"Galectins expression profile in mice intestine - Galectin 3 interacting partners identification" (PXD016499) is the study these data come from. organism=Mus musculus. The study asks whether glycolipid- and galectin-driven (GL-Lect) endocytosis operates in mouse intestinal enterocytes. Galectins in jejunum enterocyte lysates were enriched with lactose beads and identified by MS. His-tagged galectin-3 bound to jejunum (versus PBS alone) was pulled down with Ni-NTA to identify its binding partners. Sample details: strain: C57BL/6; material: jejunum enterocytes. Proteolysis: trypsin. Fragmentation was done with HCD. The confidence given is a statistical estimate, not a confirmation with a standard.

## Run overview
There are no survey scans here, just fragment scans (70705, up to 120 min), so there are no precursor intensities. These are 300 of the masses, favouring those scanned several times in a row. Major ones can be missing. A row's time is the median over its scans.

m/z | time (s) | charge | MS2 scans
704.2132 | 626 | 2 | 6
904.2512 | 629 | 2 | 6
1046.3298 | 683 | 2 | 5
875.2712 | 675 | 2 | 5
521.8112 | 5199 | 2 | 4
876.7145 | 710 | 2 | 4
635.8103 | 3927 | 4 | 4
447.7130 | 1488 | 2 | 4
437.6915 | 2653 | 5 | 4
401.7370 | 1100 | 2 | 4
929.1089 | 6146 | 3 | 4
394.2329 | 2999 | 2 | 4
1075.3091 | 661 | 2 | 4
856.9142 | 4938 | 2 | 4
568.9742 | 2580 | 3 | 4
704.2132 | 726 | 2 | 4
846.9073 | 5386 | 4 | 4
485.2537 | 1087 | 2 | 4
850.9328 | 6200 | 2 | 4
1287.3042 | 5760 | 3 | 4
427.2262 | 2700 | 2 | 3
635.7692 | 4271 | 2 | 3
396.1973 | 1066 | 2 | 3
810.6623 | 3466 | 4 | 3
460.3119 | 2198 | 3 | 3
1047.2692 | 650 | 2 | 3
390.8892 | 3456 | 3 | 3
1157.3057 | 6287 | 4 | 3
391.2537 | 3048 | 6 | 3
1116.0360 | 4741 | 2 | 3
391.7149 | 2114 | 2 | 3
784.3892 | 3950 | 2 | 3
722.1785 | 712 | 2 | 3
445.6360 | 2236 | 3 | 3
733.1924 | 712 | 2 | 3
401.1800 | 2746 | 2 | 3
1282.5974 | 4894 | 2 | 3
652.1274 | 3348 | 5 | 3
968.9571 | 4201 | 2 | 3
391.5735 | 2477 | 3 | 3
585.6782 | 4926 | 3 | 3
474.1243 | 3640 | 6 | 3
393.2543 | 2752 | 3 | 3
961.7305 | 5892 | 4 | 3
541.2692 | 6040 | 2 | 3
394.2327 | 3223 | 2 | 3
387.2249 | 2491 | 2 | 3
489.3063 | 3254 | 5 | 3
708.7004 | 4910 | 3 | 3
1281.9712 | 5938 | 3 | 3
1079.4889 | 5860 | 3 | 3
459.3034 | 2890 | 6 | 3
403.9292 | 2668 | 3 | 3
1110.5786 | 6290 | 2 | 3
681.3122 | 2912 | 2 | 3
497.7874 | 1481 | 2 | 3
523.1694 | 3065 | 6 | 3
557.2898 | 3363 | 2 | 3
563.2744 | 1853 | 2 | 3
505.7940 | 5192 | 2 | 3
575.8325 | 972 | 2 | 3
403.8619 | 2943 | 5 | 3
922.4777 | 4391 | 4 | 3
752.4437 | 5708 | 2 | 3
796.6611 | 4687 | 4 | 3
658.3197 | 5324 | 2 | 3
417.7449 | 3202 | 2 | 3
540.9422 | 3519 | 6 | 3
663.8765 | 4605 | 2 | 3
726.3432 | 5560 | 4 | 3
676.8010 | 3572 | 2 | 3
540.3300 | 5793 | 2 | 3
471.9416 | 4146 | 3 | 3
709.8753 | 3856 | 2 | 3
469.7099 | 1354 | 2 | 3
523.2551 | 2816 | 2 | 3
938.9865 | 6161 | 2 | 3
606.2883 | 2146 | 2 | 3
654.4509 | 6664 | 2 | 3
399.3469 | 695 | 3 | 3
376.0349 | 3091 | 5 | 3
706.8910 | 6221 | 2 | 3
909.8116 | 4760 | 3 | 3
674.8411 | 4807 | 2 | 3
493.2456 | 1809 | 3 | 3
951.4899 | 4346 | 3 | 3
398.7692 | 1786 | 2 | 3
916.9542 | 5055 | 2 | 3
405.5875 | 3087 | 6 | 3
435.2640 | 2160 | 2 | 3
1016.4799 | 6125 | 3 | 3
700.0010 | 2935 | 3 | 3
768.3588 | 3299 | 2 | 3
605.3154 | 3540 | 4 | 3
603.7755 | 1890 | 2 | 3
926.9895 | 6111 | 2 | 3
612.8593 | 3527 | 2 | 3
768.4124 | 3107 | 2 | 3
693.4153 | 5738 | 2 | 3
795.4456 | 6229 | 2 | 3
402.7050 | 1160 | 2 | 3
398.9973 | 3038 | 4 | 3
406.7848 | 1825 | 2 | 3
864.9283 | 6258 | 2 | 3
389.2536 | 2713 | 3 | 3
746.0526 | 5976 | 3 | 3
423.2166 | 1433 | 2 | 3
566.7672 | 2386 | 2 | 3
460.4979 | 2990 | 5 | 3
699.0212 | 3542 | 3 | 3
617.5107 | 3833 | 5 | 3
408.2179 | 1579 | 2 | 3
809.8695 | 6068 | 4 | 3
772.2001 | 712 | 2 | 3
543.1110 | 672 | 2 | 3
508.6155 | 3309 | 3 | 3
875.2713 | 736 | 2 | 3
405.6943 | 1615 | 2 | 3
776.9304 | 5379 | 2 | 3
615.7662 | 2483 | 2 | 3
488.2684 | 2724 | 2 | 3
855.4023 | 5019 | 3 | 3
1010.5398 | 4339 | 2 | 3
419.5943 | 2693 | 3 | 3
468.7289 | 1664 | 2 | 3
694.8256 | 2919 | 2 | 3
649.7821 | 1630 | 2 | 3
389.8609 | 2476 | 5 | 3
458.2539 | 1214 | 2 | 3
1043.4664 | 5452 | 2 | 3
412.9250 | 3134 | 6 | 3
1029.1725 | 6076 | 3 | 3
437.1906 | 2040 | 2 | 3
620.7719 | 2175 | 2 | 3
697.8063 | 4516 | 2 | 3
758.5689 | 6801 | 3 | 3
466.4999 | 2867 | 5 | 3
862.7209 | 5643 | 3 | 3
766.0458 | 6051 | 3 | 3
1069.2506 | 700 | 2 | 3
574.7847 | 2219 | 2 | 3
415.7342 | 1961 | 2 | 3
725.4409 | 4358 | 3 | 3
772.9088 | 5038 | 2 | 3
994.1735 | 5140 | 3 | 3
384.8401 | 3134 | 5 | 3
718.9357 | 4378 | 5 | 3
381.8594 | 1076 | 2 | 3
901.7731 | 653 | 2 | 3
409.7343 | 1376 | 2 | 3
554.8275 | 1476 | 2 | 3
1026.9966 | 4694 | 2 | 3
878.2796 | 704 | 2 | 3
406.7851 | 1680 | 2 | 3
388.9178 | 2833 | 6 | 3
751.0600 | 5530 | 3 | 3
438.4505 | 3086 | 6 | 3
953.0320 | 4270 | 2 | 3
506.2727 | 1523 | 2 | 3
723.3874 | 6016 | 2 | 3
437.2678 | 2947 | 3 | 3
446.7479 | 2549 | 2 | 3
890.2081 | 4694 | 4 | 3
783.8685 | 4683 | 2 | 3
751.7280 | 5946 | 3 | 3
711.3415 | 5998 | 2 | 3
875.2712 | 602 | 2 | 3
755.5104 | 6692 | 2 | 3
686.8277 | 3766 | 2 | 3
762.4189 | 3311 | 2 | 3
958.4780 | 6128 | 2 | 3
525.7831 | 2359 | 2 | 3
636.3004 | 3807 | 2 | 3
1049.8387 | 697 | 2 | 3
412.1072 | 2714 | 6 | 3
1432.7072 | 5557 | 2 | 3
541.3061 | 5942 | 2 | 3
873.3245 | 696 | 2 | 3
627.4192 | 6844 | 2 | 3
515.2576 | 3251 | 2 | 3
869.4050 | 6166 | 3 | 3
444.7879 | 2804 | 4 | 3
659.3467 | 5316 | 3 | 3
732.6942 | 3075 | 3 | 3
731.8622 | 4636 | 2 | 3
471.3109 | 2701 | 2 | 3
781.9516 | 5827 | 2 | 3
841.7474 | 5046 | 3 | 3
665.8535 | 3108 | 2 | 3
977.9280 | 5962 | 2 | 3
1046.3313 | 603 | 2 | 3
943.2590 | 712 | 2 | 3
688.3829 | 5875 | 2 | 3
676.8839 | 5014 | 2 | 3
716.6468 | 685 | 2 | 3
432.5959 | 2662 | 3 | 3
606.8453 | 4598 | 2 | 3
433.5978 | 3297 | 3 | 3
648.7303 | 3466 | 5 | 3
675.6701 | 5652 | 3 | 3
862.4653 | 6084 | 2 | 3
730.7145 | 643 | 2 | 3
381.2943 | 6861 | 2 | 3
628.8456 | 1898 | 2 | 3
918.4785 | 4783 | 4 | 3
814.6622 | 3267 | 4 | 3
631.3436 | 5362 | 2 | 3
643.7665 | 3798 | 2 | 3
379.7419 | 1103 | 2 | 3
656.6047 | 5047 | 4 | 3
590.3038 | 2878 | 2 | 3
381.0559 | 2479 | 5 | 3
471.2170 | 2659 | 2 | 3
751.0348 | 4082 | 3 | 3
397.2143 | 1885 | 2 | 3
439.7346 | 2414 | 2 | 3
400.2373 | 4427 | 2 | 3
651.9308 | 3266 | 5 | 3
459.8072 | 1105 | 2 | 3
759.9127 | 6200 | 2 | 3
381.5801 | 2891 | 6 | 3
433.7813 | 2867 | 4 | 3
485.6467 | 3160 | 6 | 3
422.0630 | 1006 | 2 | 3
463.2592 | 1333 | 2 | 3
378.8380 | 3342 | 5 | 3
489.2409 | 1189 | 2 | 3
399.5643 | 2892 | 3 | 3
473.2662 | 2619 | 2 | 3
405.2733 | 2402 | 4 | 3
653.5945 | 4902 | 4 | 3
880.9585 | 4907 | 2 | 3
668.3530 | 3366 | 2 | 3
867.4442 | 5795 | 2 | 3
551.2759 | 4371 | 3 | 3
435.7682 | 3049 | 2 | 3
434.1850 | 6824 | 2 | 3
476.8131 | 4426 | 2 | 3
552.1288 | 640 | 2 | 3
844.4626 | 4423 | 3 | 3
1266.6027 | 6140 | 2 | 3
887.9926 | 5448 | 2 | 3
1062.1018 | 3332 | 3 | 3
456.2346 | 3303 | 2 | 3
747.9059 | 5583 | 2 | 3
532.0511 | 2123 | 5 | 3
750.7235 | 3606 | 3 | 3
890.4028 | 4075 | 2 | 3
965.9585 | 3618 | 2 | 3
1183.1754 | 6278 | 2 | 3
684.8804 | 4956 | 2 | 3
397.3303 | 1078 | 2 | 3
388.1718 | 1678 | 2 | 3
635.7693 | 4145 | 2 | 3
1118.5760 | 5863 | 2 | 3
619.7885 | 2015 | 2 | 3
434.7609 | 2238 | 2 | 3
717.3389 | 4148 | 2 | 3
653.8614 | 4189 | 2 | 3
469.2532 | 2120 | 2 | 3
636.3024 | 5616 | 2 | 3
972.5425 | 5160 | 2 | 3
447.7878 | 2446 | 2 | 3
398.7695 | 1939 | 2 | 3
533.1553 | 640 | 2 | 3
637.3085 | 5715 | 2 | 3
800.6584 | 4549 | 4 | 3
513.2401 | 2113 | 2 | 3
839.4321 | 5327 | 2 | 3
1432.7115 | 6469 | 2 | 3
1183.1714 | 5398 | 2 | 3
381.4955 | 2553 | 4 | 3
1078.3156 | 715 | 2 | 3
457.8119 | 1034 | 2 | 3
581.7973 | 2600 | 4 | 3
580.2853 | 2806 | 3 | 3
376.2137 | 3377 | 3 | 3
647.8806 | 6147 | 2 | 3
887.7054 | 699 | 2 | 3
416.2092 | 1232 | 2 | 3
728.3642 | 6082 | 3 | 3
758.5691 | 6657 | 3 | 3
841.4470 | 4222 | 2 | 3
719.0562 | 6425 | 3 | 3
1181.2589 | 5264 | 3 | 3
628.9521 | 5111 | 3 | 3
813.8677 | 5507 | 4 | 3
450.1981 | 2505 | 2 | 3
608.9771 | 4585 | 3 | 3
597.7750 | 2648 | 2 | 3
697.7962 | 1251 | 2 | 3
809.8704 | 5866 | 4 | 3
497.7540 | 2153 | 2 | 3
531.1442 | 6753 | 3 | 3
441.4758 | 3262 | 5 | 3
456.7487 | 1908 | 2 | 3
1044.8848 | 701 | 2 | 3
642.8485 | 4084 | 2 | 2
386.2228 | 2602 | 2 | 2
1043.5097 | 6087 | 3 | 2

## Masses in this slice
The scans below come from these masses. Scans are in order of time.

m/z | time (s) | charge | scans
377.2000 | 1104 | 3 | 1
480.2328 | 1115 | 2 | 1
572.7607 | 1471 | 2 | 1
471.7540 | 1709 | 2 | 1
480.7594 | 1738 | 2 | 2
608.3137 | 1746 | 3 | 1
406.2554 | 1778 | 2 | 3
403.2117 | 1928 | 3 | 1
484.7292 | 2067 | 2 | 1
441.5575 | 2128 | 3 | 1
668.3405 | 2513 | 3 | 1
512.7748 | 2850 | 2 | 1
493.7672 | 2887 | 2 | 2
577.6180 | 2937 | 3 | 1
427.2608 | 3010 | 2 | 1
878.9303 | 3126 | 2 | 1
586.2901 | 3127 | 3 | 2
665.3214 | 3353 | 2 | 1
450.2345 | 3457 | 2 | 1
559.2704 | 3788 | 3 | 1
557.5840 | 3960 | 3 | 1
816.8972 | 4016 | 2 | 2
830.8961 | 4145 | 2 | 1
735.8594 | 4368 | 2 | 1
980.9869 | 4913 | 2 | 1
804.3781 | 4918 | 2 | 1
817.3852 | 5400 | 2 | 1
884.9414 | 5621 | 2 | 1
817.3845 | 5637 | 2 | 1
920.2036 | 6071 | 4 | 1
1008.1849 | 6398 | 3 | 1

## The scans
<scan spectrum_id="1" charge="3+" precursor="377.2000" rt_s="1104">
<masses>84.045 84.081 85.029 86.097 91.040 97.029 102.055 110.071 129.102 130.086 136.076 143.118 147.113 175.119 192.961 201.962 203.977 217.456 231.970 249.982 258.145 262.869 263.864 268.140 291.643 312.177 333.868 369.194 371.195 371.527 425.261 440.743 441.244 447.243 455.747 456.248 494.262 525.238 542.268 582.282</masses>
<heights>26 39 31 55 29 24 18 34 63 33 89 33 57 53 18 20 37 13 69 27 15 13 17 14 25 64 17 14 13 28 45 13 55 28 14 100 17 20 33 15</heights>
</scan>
Assignment: QRQEYLHR - secure
Fragment assignments:
mz,ion
175.119,y1
312.177,y2
425.261,y3
542.268,b4
268.140,b2-NH3
525.238,b4-NH3
371.195,p-H2O+++
371.527,p-NH3+++
84.045,immonium E-H2O
86.097,immonium L/I
102.055,immonium E
110.071,immonium H
136.076,immonium Y

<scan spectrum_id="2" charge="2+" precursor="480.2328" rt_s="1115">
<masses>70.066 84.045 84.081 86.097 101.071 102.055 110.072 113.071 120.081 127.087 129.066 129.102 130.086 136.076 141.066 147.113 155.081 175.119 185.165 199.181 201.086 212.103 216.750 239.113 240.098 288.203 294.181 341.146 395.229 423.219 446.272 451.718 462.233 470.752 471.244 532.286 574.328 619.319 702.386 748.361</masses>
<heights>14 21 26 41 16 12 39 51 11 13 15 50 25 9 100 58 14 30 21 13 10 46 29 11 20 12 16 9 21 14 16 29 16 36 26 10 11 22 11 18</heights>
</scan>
Assignment: (+26)-GGAESHTFK - probable
Fragment assignments:
mz,ion
147.113,y1
294.181,y2
395.229,y3
532.286,y4
619.319,y5
748.361,y6
84.045,b1
141.066,b2
212.103,b3
341.146,b4
129.102,y1-H2O
130.086,y1-NH3
113.071,a2
101.071,int. GA-CO
129.066,int. GA
201.086,int. AE
239.113,int. HT
84.081,immonium K-NH3
102.055,immonium E
110.072,immonium H
120.081,immonium F

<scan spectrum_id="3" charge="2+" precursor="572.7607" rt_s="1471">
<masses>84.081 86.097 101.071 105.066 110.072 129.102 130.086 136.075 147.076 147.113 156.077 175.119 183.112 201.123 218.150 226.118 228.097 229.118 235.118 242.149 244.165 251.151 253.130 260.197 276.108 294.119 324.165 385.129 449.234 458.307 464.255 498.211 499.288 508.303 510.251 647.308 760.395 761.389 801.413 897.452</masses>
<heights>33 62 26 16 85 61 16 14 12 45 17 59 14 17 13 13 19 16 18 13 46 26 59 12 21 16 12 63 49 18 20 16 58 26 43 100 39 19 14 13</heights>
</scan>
Assignment: SC(cam)HLHGFMR - secure
Fragment assignments:
mz,ion
175.119,y1
510.251,y4
647.308,y5
760.395,y6
897.452,y7
449.234,y7++
385.129,b3
498.211,b4
251.151,int. HL
86.097,immonium L/I
110.072,immonium H

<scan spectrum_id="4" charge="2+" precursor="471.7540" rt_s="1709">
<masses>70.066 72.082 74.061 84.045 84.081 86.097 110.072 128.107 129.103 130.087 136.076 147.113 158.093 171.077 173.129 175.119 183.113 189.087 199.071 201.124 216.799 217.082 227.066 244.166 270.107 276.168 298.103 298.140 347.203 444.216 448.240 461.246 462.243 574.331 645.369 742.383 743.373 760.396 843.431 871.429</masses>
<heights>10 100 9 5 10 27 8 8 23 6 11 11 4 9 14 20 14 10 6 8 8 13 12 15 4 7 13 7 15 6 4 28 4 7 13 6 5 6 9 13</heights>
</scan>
Assignment: VT(-h2o)DALNATR - uncertain / VTD(-h2o)ALNATR - outside chance
These differ only in where the modification sits.
Fragment assignments, assuming the first:
mz,ion
175.119,y1
276.168,y2
347.203,y3
461.246,y4
574.331,y5
645.369,y6
760.396,y7
843.431,y8
183.113,b2
298.140,b3
158.093,y1-NH3
444.216,y4-NH3
742.383,y7-H2O
743.373,y7-NH3
171.077,int. T(-h2o)D-CO
199.071,int. T(-h2o)D
270.107,int. T(-h2o)DA
72.082,immonium V
74.061,immonium T
86.097,immonium L/I

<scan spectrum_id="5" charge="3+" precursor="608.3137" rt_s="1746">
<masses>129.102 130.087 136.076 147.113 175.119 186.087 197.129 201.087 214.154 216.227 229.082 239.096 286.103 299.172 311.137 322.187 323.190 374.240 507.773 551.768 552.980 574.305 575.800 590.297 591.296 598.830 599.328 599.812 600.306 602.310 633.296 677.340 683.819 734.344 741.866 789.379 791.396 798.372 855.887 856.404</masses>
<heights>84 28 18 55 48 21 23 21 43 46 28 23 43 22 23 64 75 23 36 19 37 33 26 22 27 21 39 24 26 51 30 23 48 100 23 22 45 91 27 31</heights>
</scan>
Assignment: QLVEAHEQGKDVDLNK - probable
Fragment assignments:
mz,ion
147.113,y1
374.240,y3
677.340,y12++
741.866,y13++
791.396,y14++
129.102,y1-H2O
130.087,y1-NH3
214.154,a2
602.310,p-H2O+++

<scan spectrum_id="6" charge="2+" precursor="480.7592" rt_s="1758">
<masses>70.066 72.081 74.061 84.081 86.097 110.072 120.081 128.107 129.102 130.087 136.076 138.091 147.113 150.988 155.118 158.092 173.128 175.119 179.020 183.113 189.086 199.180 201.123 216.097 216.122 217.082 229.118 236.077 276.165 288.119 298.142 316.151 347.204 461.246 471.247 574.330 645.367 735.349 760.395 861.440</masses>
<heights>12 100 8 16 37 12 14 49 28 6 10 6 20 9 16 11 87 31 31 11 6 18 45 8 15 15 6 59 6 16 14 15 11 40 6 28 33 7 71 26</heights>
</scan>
Assignment: VTDALNATR - secure
Fragment assignments:
mz,ion
175.119,y1
276.165,y2
347.204,y3
461.246,y4
574.330,y5
645.367,y6
760.395,y7
861.440,y8
201.123,b2
316.151,b3
158.092,y1-NH3
183.113,b2-H2O
298.142,b3-H2O
173.128,a2
189.086,int. TD-CO
217.082,int. TD
288.119,int. TDA
72.081,immonium V
74.061,immonium T
86.097,immonium L/I

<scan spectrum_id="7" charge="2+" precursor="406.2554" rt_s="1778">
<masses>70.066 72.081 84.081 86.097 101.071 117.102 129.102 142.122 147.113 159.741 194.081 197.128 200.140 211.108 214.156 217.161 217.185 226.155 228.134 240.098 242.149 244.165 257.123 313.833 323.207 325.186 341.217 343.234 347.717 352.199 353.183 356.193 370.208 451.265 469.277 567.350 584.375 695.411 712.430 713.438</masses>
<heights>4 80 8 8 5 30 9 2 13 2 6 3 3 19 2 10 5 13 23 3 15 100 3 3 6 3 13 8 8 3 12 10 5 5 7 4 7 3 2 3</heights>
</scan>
Assignment: VQQLVPK - secure
Fragment assignments:
mz,ion
147.113,y1
244.165,y2
343.234,y3
584.375,y5
712.430,y6
228.134,b2
356.193,b3
469.277,b4
129.102,y1-H2O
226.155,y2-H2O
567.350,y5-NH3
695.411,y6-NH3
211.108,b2-NH3
451.265,b4-H2O
200.140,a2
197.128,int. VP
214.156,int. QL-CO
242.149,int. QL
257.123,int. QQ
341.217,int. QLV
370.208,int. QQL
70.066,immonium P
72.081,immonium V
84.081,immonium K-NH3
86.097,immonium L/I
101.071,immonium Q

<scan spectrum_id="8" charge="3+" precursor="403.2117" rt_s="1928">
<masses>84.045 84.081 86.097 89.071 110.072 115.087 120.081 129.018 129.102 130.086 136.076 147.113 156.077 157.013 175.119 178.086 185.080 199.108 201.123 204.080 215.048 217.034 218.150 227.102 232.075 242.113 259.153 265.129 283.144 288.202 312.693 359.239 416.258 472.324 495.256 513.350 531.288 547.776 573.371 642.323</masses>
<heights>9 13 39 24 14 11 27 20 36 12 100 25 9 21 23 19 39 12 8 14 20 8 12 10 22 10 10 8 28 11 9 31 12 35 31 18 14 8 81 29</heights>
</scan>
Assignment: LPEFTESEKK - uncertain
Fragment assignments:
mz,ion
147.113,y1
547.776,y9++
129.102,y1-H2O
130.086,y1-NH3
84.045,immonium E-H2O
84.081,immonium K-NH3
86.097,immonium L/I
120.081,immonium F

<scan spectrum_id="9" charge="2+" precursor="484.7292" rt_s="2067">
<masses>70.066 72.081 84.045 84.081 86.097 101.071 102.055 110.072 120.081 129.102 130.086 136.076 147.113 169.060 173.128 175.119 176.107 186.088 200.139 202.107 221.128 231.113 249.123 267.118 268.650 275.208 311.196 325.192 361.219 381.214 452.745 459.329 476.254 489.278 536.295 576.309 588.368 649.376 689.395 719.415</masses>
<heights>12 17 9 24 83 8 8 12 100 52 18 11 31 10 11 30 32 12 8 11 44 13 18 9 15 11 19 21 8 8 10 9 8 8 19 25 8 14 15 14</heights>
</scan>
Assignment: GQEC(cam)IFSK - probable
Fragment assignments:
mz,ion
147.113,y1
381.214,y3
186.088,b2
129.102,y1-H2O
130.086,y1-NH3
169.060,b2-NH3
84.045,immonium E-H2O
84.081,immonium K-NH3
86.097,immonium L/I
101.071,immonium Q
102.055,immonium E
120.081,immonium F
Apparently also in the isolation window: LRHEILLSQSVR, charge 3, m/z 484.29; its peaks: y1 175.119, y3 361.219, y4 489.278, b4 536.295, y5 576.309, b5 649.376, y6 689.395

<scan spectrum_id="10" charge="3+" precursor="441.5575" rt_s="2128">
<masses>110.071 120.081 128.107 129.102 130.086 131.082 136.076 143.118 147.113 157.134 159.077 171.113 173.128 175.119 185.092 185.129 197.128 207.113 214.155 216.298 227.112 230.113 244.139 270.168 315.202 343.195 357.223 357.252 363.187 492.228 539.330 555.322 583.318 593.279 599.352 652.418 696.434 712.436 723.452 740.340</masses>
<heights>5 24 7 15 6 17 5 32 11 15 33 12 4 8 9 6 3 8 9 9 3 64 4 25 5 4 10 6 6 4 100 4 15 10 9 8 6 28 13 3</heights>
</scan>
Assignment: SRLPEFTESEK - secure
Fragment assignments:
mz,ion
147.113,y1
363.187,y3
492.228,y4
593.279,y5
740.340,y6
244.139,b2
357.223,b3
583.318,b5
129.102,y1-H2O
130.086,y1-NH3
227.112,b2-NH3
555.322,a5
120.081,immonium F

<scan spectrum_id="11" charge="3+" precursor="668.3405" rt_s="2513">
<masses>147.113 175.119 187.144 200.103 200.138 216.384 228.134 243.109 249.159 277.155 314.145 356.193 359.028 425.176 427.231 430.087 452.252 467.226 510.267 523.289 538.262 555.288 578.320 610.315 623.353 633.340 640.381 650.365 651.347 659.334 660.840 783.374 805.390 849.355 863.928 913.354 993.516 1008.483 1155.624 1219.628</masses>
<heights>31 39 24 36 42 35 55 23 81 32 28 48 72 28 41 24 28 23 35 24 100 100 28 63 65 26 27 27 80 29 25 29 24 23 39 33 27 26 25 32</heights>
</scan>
Assignment: IYSTAFTPM(ox)YHAVTTRK - probable
Fragment assignments:
mz,ion
147.113,y1
1219.628,y10
610.315,y10++
660.840,y11++
863.928,y15++
277.155,b2
1155.624,y10-CH4SO
578.320,y10-CH4SO++
249.159,a2

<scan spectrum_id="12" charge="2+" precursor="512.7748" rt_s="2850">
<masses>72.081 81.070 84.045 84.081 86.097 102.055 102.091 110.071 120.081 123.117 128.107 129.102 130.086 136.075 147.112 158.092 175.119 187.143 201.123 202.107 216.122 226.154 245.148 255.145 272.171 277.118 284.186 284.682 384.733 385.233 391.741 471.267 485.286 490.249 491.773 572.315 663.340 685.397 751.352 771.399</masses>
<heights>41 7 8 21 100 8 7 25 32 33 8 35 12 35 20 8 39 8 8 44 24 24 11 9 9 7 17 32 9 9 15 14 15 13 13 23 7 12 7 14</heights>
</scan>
Assignment: (+26)-NIGVDNPAAK - uncertain
Fragment assignments:
mz,ion
147.112,y1
771.399,y8
129.102,y1-H2O
130.086,y1-NH3
201.123,y2-NH3
226.154,a2
72.081,immonium V
84.081,immonium K-NH3
86.097,immonium L/I

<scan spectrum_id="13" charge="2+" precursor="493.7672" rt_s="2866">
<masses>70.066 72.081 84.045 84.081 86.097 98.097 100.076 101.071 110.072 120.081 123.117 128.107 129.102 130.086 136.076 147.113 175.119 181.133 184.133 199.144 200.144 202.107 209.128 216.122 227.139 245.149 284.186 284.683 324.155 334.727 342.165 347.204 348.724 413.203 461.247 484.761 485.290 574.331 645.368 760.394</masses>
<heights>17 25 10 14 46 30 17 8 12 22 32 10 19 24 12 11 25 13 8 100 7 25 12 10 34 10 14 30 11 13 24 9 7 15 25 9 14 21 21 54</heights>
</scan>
Relative to scan 6, the neutral mass is about 26.02 Da heavier. Recurring here: scan 6's y1, y3, y4, y5, y6 and y7. Moved by the same mass: that scan's b2 to 227.139, b3 to 342.165.
Assignment: (+26)-VTDALNATR - probable
Fragment assignments:
mz,ion
175.119,y1
347.204,y3
461.247,y4
574.331,y5
645.368,y6
760.394,y7
227.139,b2
342.165,b3
413.203,b4
209.128,b2-H2O
324.155,b3-H2O
98.097,a1
199.144,a2
484.761,p-H2O++
72.081,immonium V
86.097,immonium L/I

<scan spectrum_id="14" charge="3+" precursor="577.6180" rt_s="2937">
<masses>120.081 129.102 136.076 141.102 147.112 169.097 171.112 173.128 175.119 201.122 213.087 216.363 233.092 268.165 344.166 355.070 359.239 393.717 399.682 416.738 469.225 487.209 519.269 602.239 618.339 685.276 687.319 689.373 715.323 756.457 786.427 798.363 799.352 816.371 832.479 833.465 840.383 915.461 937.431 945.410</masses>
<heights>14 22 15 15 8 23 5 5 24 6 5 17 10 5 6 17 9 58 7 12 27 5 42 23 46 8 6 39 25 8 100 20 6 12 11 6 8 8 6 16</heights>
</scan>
Assignment: AGDKDDITEPAVC(cam)ALR - secure
Fragment assignments:
mz,ion
175.119,y1
359.239,y3
519.269,y4
618.339,y5
689.373,y6
786.427,y7
393.717,y7++
915.461,y8
487.209,b5
602.239,b6
715.323,b7
816.371,b8
945.410,b9
798.363,b8-H2O
799.352,b8-NH3
399.682,b8-H2O++
141.102,int. PA-CO
169.097,int. PA
171.112,int. AV
268.165,int. PAV

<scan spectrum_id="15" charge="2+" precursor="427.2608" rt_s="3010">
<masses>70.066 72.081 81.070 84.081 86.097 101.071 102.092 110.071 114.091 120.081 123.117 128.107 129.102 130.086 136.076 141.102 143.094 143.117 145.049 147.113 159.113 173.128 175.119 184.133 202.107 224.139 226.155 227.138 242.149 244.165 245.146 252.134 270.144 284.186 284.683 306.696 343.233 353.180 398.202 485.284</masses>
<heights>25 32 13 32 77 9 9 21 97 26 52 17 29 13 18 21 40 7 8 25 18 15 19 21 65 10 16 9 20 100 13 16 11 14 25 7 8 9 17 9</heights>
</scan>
Compared with scan 7, the neutral mass is about 42.01 Da heavier. Recurring here: scan 7's y1, y2 and y3. Shifted by that mass: that scan's b2 to 270.144, b3 to 398.202.
Assignment: (ac)-VQQLVPK - probable
Fragment assignments:
mz,ion
147.113,y1
244.165,y2
343.233,y3
270.144,b2
398.202,b3
129.102,y1-H2O
130.086,y1-NH3
226.155,y2-H2O
227.138,y2-NH3
252.134,b2-H2O
114.091,a1
242.149,a2
70.066,immonium P
72.081,immonium V
84.081,immonium K-NH3
86.097,immonium L/I
101.071,immonium Q

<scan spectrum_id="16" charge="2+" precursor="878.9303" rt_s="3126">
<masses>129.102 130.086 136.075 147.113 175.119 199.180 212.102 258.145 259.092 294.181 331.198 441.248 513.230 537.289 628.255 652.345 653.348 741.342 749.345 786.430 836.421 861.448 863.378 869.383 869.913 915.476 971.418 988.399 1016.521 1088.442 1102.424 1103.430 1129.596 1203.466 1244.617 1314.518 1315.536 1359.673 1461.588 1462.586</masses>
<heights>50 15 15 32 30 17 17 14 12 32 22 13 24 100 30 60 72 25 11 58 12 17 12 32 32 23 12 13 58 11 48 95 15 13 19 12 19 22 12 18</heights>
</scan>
Assignment: (+26)-AGDKDDITEPAVC(cam)ALR - outside chance
Fragment assignments:
mz,ion
175.119,y1
786.430,y7
915.476,y8
1016.521,y9
1129.596,y10
1244.617,y11
1359.673,y12
513.230,b5
628.255,b6
741.342,b7
971.418,b9
869.913,p-H2O++

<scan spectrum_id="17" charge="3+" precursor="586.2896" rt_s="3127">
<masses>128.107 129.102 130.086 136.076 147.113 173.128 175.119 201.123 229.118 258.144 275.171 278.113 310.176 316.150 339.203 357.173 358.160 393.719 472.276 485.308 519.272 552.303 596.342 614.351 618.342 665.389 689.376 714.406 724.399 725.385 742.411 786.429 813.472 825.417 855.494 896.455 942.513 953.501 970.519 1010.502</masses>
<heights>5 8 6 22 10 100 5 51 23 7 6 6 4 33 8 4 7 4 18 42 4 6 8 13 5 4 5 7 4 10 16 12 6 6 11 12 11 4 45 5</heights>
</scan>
Assignment: (+26)-AGDKDDITEPAVC(cam)ALR - outside chance
Fragment assignments:
mz,ion
175.119,y1
519.272,y4
618.342,y5
689.376,y6
786.429,y7
393.719,y7++

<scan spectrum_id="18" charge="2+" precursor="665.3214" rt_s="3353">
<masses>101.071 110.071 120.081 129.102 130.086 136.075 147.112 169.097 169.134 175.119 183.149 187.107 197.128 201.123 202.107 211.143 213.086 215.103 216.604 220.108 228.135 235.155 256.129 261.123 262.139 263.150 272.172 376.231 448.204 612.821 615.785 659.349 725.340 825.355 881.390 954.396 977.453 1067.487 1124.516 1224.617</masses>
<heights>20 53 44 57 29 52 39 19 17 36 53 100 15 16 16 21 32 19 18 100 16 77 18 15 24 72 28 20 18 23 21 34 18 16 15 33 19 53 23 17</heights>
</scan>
Assignment: (+26)-VHIEFTEGEDK - uncertain
Fragment assignments:
mz,ion
147.112,y1
262.139,y2
448.204,y4
825.355,y7
954.396,y8
1067.487,y9
263.150,b2
376.231,b3
129.102,y1-H2O
130.086,y1-NH3
235.155,a2
110.071,immonium H
120.081,immonium F

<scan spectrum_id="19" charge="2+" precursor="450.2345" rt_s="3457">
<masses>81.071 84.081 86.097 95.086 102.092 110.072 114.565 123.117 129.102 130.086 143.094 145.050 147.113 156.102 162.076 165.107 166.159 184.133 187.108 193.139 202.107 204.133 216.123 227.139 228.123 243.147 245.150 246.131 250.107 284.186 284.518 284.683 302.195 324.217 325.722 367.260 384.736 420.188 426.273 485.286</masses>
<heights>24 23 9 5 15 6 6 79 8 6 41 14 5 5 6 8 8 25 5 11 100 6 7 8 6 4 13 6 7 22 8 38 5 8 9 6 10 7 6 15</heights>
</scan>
Assignment: no reliable match

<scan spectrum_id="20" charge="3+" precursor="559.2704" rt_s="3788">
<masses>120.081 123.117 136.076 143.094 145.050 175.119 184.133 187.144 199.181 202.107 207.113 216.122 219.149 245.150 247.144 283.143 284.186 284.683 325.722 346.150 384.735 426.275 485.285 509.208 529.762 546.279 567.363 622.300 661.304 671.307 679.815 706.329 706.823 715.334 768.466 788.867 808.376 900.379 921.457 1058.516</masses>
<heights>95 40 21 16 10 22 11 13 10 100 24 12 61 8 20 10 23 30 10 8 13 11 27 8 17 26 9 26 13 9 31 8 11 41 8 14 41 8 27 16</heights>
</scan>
Assignment: VFAN(deam)GQHLFDFSHR - secure
Fragment assignments:
mz,ion
175.119,y1
546.279,y4
661.304,y5
808.376,y6
921.457,y7
1058.516,y8
529.762,y8++
622.300,y10++
679.815,y11++
715.334,y12++
788.867,y13++
247.144,b2
671.307,y11-NH3++
706.329,y12-H2O++
706.823,y12-NH3++
219.149,a2
120.081,immonium F

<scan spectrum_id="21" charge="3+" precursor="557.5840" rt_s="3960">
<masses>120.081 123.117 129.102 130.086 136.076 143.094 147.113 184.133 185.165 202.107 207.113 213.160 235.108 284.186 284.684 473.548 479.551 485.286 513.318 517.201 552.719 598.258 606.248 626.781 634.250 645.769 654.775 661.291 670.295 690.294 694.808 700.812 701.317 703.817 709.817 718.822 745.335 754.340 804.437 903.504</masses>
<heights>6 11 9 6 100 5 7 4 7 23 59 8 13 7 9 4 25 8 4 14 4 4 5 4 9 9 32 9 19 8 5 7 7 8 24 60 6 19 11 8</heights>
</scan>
Assignment: YAPSGFYIASGDISGK, carrying a calcium ion in place of two protons (+37.947 Da) at an undetermined site - uncertain
Fragment assignments:
mz,ion
147.113,y1
626.781,y12++
670.295,y13++
718.822,y14++
479.551,y14+++
754.340,y15++
235.108,b2
129.102,y1-H2O
130.086,y1-NH3
661.291,y13-H2O++
709.817,y14-H2O++
745.335,y15-H2O++
207.113,a2
120.081,immonium F
136.076,immonium Y

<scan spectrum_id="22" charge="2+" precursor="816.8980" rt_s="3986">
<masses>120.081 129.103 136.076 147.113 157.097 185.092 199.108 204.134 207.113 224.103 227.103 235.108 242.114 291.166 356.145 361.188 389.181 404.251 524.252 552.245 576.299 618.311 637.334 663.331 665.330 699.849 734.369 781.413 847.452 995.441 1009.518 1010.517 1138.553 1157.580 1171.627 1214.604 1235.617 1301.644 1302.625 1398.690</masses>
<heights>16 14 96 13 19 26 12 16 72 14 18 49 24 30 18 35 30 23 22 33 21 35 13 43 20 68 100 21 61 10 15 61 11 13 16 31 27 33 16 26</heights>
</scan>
Assignment: YAPSGFYIASGDISGK - secure
Fragment assignments:
mz,ion
147.113,y1
204.134,y2
291.166,y3
404.251,y4
576.299,y6
663.331,y7
734.369,y8
847.452,y9
1010.517,y10
1157.580,y11
1214.604,y12
1301.644,y13
1398.690,y14
699.849,y14++
235.108,b2
129.103,y1-H2O
207.113,a2
157.097,int. PS-CO
185.092,int. PS
224.103,int. PSG-H2O
242.114,int. PSG
389.181,int. PSGF
552.245,int. PSGFY
665.330,int. PSGFYI
120.081,immonium F
136.076,immonium Y

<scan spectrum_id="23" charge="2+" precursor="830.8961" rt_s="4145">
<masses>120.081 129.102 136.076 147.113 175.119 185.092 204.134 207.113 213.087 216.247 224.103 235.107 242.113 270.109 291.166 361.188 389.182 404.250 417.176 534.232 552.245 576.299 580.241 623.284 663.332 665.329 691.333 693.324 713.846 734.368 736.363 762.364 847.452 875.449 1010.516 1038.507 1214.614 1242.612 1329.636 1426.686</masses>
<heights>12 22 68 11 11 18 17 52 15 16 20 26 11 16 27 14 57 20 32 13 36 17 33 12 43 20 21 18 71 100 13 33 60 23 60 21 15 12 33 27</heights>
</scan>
Relative to scan 22, the neutral mass is about 28.00 Da heavier. The peaks in common include that scan's y3, y4, y6, y7, y8, y9, y10 and y12. Shifted by that mass, divided by the ion's charge: that scan's y13 to 1329.636, y14 to 1426.686, y14++ to 713.846.
Assignment: YAPS(fo)GFYIASGDISGK - favoured / YAPSGFYIAS(fo)GDISGK - outside chance
These differ only in where the modification sits.
Fragment assignments, assuming the first:
mz,ion
147.113,y1
204.134,y2
291.166,y3
404.250,y4
576.299,y6
663.332,y7
734.368,y8
847.452,y9
1010.516,y10
1214.614,y12
1329.636,y13
1426.686,y14
713.846,y14++
235.107,b2
129.102,y1-H2O
207.113,a2
185.092,int. PS(fo)-CO
213.087,int. PS(fo)
270.109,int. PS(fo)G
417.176,int. PS(fo)GF
580.241,int. PS(fo)GFY
693.324,int. PS(fo)GFYI
120.081,immonium F
136.076,immonium Y

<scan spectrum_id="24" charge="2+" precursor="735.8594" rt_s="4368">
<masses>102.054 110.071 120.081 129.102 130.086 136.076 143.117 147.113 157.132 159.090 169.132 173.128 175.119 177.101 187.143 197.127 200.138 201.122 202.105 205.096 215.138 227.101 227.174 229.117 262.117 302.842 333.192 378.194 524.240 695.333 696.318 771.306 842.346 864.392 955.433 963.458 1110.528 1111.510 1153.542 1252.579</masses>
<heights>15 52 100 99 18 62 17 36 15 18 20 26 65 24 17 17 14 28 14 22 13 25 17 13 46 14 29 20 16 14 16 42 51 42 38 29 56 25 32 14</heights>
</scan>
Assignment: GFGVFVEEVESGSK - secure
Fragment assignments:
mz,ion
147.113,y1
378.194,y4
864.392,y8
963.458,y9
1110.528,y10
205.096,b2
262.117,b3
129.102,y1-H2O
130.086,y1-NH3
177.101,a2
102.054,immonium E
120.081,immonium F
Apparently also in the isolation window: VTWAHPEFGQVLASC(cam)SFDR, charge 3, m/z 736.35; its peaks: y1 175.119, b2 201.122, y4 524.240, y6 771.306, y7 842.346, b10 1153.542

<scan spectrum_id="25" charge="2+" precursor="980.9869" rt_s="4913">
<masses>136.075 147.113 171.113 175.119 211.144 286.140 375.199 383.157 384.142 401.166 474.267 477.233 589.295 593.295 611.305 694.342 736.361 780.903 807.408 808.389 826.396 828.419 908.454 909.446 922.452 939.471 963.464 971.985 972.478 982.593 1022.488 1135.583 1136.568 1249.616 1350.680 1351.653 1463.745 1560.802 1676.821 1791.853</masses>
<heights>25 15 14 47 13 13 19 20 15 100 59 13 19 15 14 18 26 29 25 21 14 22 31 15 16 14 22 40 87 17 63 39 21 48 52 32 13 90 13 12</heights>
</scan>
Assignment: (ac)-KDDPLTNLNTAFDVAER - probable
Fragment assignments:
mz,ion
175.119,y1
375.199,y3
474.267,y4
589.295,y5
736.361,y6
807.408,y7
908.454,y8
1022.488,y9
1135.583,y10
1249.616,y11
1350.680,y12
1463.745,y13
1560.802,y14
780.903,y14++
171.113,b1
286.140,b2
401.166,b3
611.305,b5
826.396,b7
939.471,b8
383.157,b3-H2O
384.142,b3-NH3
593.295,b5-H2O
694.342,b6-H2O
808.389,b7-H2O
922.452,b8-NH3
1136.568,b10-H2O
971.985,p-H2O++
972.478,p-NH3++
211.144,int. PL

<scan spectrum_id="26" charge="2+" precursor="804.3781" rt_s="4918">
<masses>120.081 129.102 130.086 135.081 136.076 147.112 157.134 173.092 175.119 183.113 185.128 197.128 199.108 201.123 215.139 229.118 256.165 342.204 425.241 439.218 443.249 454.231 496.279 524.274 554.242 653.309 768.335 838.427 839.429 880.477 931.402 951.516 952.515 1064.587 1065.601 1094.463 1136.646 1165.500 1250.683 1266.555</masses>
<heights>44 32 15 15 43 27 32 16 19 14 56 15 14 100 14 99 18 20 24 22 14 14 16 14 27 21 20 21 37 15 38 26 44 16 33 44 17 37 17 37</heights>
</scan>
Assignment: DLLTAYYDVDYEK - secure
Fragment assignments:
mz,ion
147.112,y1
439.218,y3
554.242,y4
653.309,y5
768.335,y6
931.402,y7
1094.463,y8
1165.500,y9
1266.555,y10
229.118,b2
342.204,b3
443.249,b4
129.102,y1-H2O
130.086,y1-NH3
425.241,b4-H2O
496.279,b5-H2O
201.123,a2
173.092,int. TA
197.128,int. LT-H2O
215.139,int. LT
136.076,immonium Y

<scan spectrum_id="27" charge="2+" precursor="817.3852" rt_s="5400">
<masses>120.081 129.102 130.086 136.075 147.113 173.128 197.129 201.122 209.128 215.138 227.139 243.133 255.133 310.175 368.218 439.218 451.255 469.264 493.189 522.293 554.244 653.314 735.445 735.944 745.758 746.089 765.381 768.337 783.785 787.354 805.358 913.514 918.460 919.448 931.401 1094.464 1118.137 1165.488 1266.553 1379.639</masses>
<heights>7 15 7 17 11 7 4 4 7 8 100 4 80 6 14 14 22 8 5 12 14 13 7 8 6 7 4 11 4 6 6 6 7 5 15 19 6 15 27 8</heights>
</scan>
Against scan 26, this peptide measures about 26.01 Da heavier. Shared peaks include scan 26's y1, y3, y4, y5, y6, y7, y8 and y10. Shifted by that mass: scan 26's b2 to 255.133, b3 to 368.218, b4 to 469.264.
Assignment: (+26)-DLLTAYYDVDYEK - probable
Fragment assignments:
mz,ion
147.113,y1
439.218,y3
554.244,y4
653.314,y5
768.337,y6
931.401,y7
1094.464,y8
1266.553,y10
1379.639,y11
255.133,b2
368.218,b3
469.264,b4
129.102,y1-H2O
130.086,y1-NH3
451.255,b4-H2O
522.293,b5-H2O
227.139,a2
197.129,int. LT-H2O
215.138,int. LT
493.189,int. YDVD
136.075,immonium Y

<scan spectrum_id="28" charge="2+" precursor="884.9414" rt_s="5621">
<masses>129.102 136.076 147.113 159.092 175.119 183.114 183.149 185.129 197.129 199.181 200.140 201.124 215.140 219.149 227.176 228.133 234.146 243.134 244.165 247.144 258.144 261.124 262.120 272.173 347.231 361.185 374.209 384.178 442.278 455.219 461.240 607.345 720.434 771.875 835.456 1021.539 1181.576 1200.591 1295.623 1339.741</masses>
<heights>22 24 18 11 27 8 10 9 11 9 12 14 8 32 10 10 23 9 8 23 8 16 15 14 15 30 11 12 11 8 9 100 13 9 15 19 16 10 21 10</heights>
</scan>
Assignment: VFNLNC(cam)WDIPYLSK - secure
Fragment assignments:
mz,ion
147.113,y1
234.146,y2
347.231,y3
607.345,y5
720.434,y6
835.456,y7
1021.539,y8
1181.576,y9
1295.623,y10
247.144,b2
361.185,b3
129.102,y1-H2O
219.149,a2
183.114,int. LS-H2O
200.140,int. NL-CO
201.124,int. LS
228.133,int. NL
261.124,int. PY
262.120,int. FN
374.209,int. IPY
461.240,int. PYLS
136.076,immonium Y
159.092,immonium W

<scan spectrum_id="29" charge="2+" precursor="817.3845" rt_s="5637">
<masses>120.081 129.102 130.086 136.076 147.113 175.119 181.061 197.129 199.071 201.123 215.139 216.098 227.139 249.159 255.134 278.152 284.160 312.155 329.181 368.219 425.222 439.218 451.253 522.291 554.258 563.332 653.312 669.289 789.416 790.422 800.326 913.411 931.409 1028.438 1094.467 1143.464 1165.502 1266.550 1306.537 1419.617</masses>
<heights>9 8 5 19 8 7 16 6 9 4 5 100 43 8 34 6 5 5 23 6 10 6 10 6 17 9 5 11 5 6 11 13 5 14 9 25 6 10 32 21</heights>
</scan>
The same precursor as scan 27, but 4 min later. The peaks in common include that scan's b2, b3, y1, y3, y5, y7, y8 and y10.
Assignment: (+26)-DLLTAYYDVDYEK - favoured
Fragment assignments:
mz,ion
147.113,y1
439.218,y3
653.312,y5
931.409,y7
1094.467,y8
1165.502,y9
1266.550,y10
255.134,b2
368.219,b3
129.102,y1-H2O
130.086,y1-NH3
451.253,b4-H2O
522.291,b5-H2O
227.139,a2
136.076,immonium Y

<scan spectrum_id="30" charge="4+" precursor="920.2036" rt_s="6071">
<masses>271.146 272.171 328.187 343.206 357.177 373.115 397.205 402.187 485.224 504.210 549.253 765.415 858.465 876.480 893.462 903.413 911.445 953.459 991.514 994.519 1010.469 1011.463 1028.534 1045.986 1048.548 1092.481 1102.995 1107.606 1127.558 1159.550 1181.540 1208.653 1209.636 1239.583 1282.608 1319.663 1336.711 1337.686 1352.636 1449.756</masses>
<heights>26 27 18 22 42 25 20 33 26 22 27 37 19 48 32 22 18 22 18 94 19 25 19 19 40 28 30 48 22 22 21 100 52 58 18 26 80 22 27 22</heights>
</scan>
Assignment: DQILAGAPEAFFVLNADVC(cam)SDFPLSAM(ox)LEAHRR isolated at M+1 - uncertain / DQILAGAPEAFFVLNADVC(cam)SDFPLSAMLEAH(ox)RR isolated at M+1 - outside chance
These differ only in where the modification sits.
Fragment assignments, assuming the first:
mz,ion
903.413,y15++
1010.469,y17++
1045.986,y18++
1102.995,y19++
1159.550,y20++
1282.608,y22++
357.177,b3
911.445,y7-NH3

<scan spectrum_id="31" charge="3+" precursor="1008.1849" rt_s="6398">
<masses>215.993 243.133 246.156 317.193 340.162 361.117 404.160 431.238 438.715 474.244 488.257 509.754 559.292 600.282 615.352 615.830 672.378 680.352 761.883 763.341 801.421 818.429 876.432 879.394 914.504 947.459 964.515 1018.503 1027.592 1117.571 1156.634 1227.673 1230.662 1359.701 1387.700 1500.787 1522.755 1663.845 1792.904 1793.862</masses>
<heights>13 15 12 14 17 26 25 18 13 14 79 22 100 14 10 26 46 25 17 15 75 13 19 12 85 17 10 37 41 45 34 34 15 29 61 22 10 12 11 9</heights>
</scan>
Assignment: unassigned

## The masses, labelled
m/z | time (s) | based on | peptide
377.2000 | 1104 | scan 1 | QRQEYLHR
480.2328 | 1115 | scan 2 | (+26)-GGAESHTFK
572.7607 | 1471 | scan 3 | SC(cam)HLHGFMR
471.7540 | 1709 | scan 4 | VT(-h2o)DALNATR (site uncertain)
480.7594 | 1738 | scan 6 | VTDALNATR
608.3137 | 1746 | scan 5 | QLVEAHEQGKDVDLNK
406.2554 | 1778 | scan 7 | VQQLVPK
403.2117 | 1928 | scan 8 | LPEFTESEKK (uncertain)
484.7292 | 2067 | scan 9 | GQEC(cam)IFSK
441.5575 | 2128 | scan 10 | SRLPEFTESEK
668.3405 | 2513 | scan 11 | IYSTAFTPM(ox)YHAVTTRK
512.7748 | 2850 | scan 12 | (+26)-NIGVDNPAAK (only a guess)
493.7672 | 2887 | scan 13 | (+26)-VTDALNATR
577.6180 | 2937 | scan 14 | AGDKDDITEPAVC(cam)ALR
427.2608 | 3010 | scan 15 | (ac)-VQQLVPK
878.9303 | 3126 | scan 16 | (+26)-AGDKDDITEPAVC(cam)ALR (only a guess)
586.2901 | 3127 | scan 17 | (+26)-AGDKDDITEPAVC(cam)ALR (only a guess)
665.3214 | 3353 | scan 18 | (+26)-VHIEFTEGEDK (uncertain)
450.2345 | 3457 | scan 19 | unlabelled
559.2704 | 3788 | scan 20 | VFAN(deam)GQHLFDFSHR
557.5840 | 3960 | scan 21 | YAPSGFYIASGDISGK plus a calcium ion in place of two protons (+37.947 Da), site not determined (only a guess)
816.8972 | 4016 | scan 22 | YAPSGFYIASGDISGK
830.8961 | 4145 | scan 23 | YAPS(fo)GFYIASGDISGK (uncertain)
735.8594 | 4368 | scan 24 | GFGVFVEEVESGSK
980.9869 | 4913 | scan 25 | (ac)-KDDPLTNLNTAFDVAER
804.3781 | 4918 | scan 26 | DLLTAYYDVDYEK
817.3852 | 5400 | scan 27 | (+26)-DLLTAYYDVDYEK
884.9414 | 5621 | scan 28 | VFNLNC(cam)WDIPYLSK
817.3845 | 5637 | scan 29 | (+26)-DLLTAYYDVDYEK (uncertain)
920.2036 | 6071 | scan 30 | DQILAGAPEAFFVLNADVC(cam)SDFPLSAM(ox)LEAHRR isolated at M+1 (only a guess)
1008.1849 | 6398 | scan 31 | unlabelled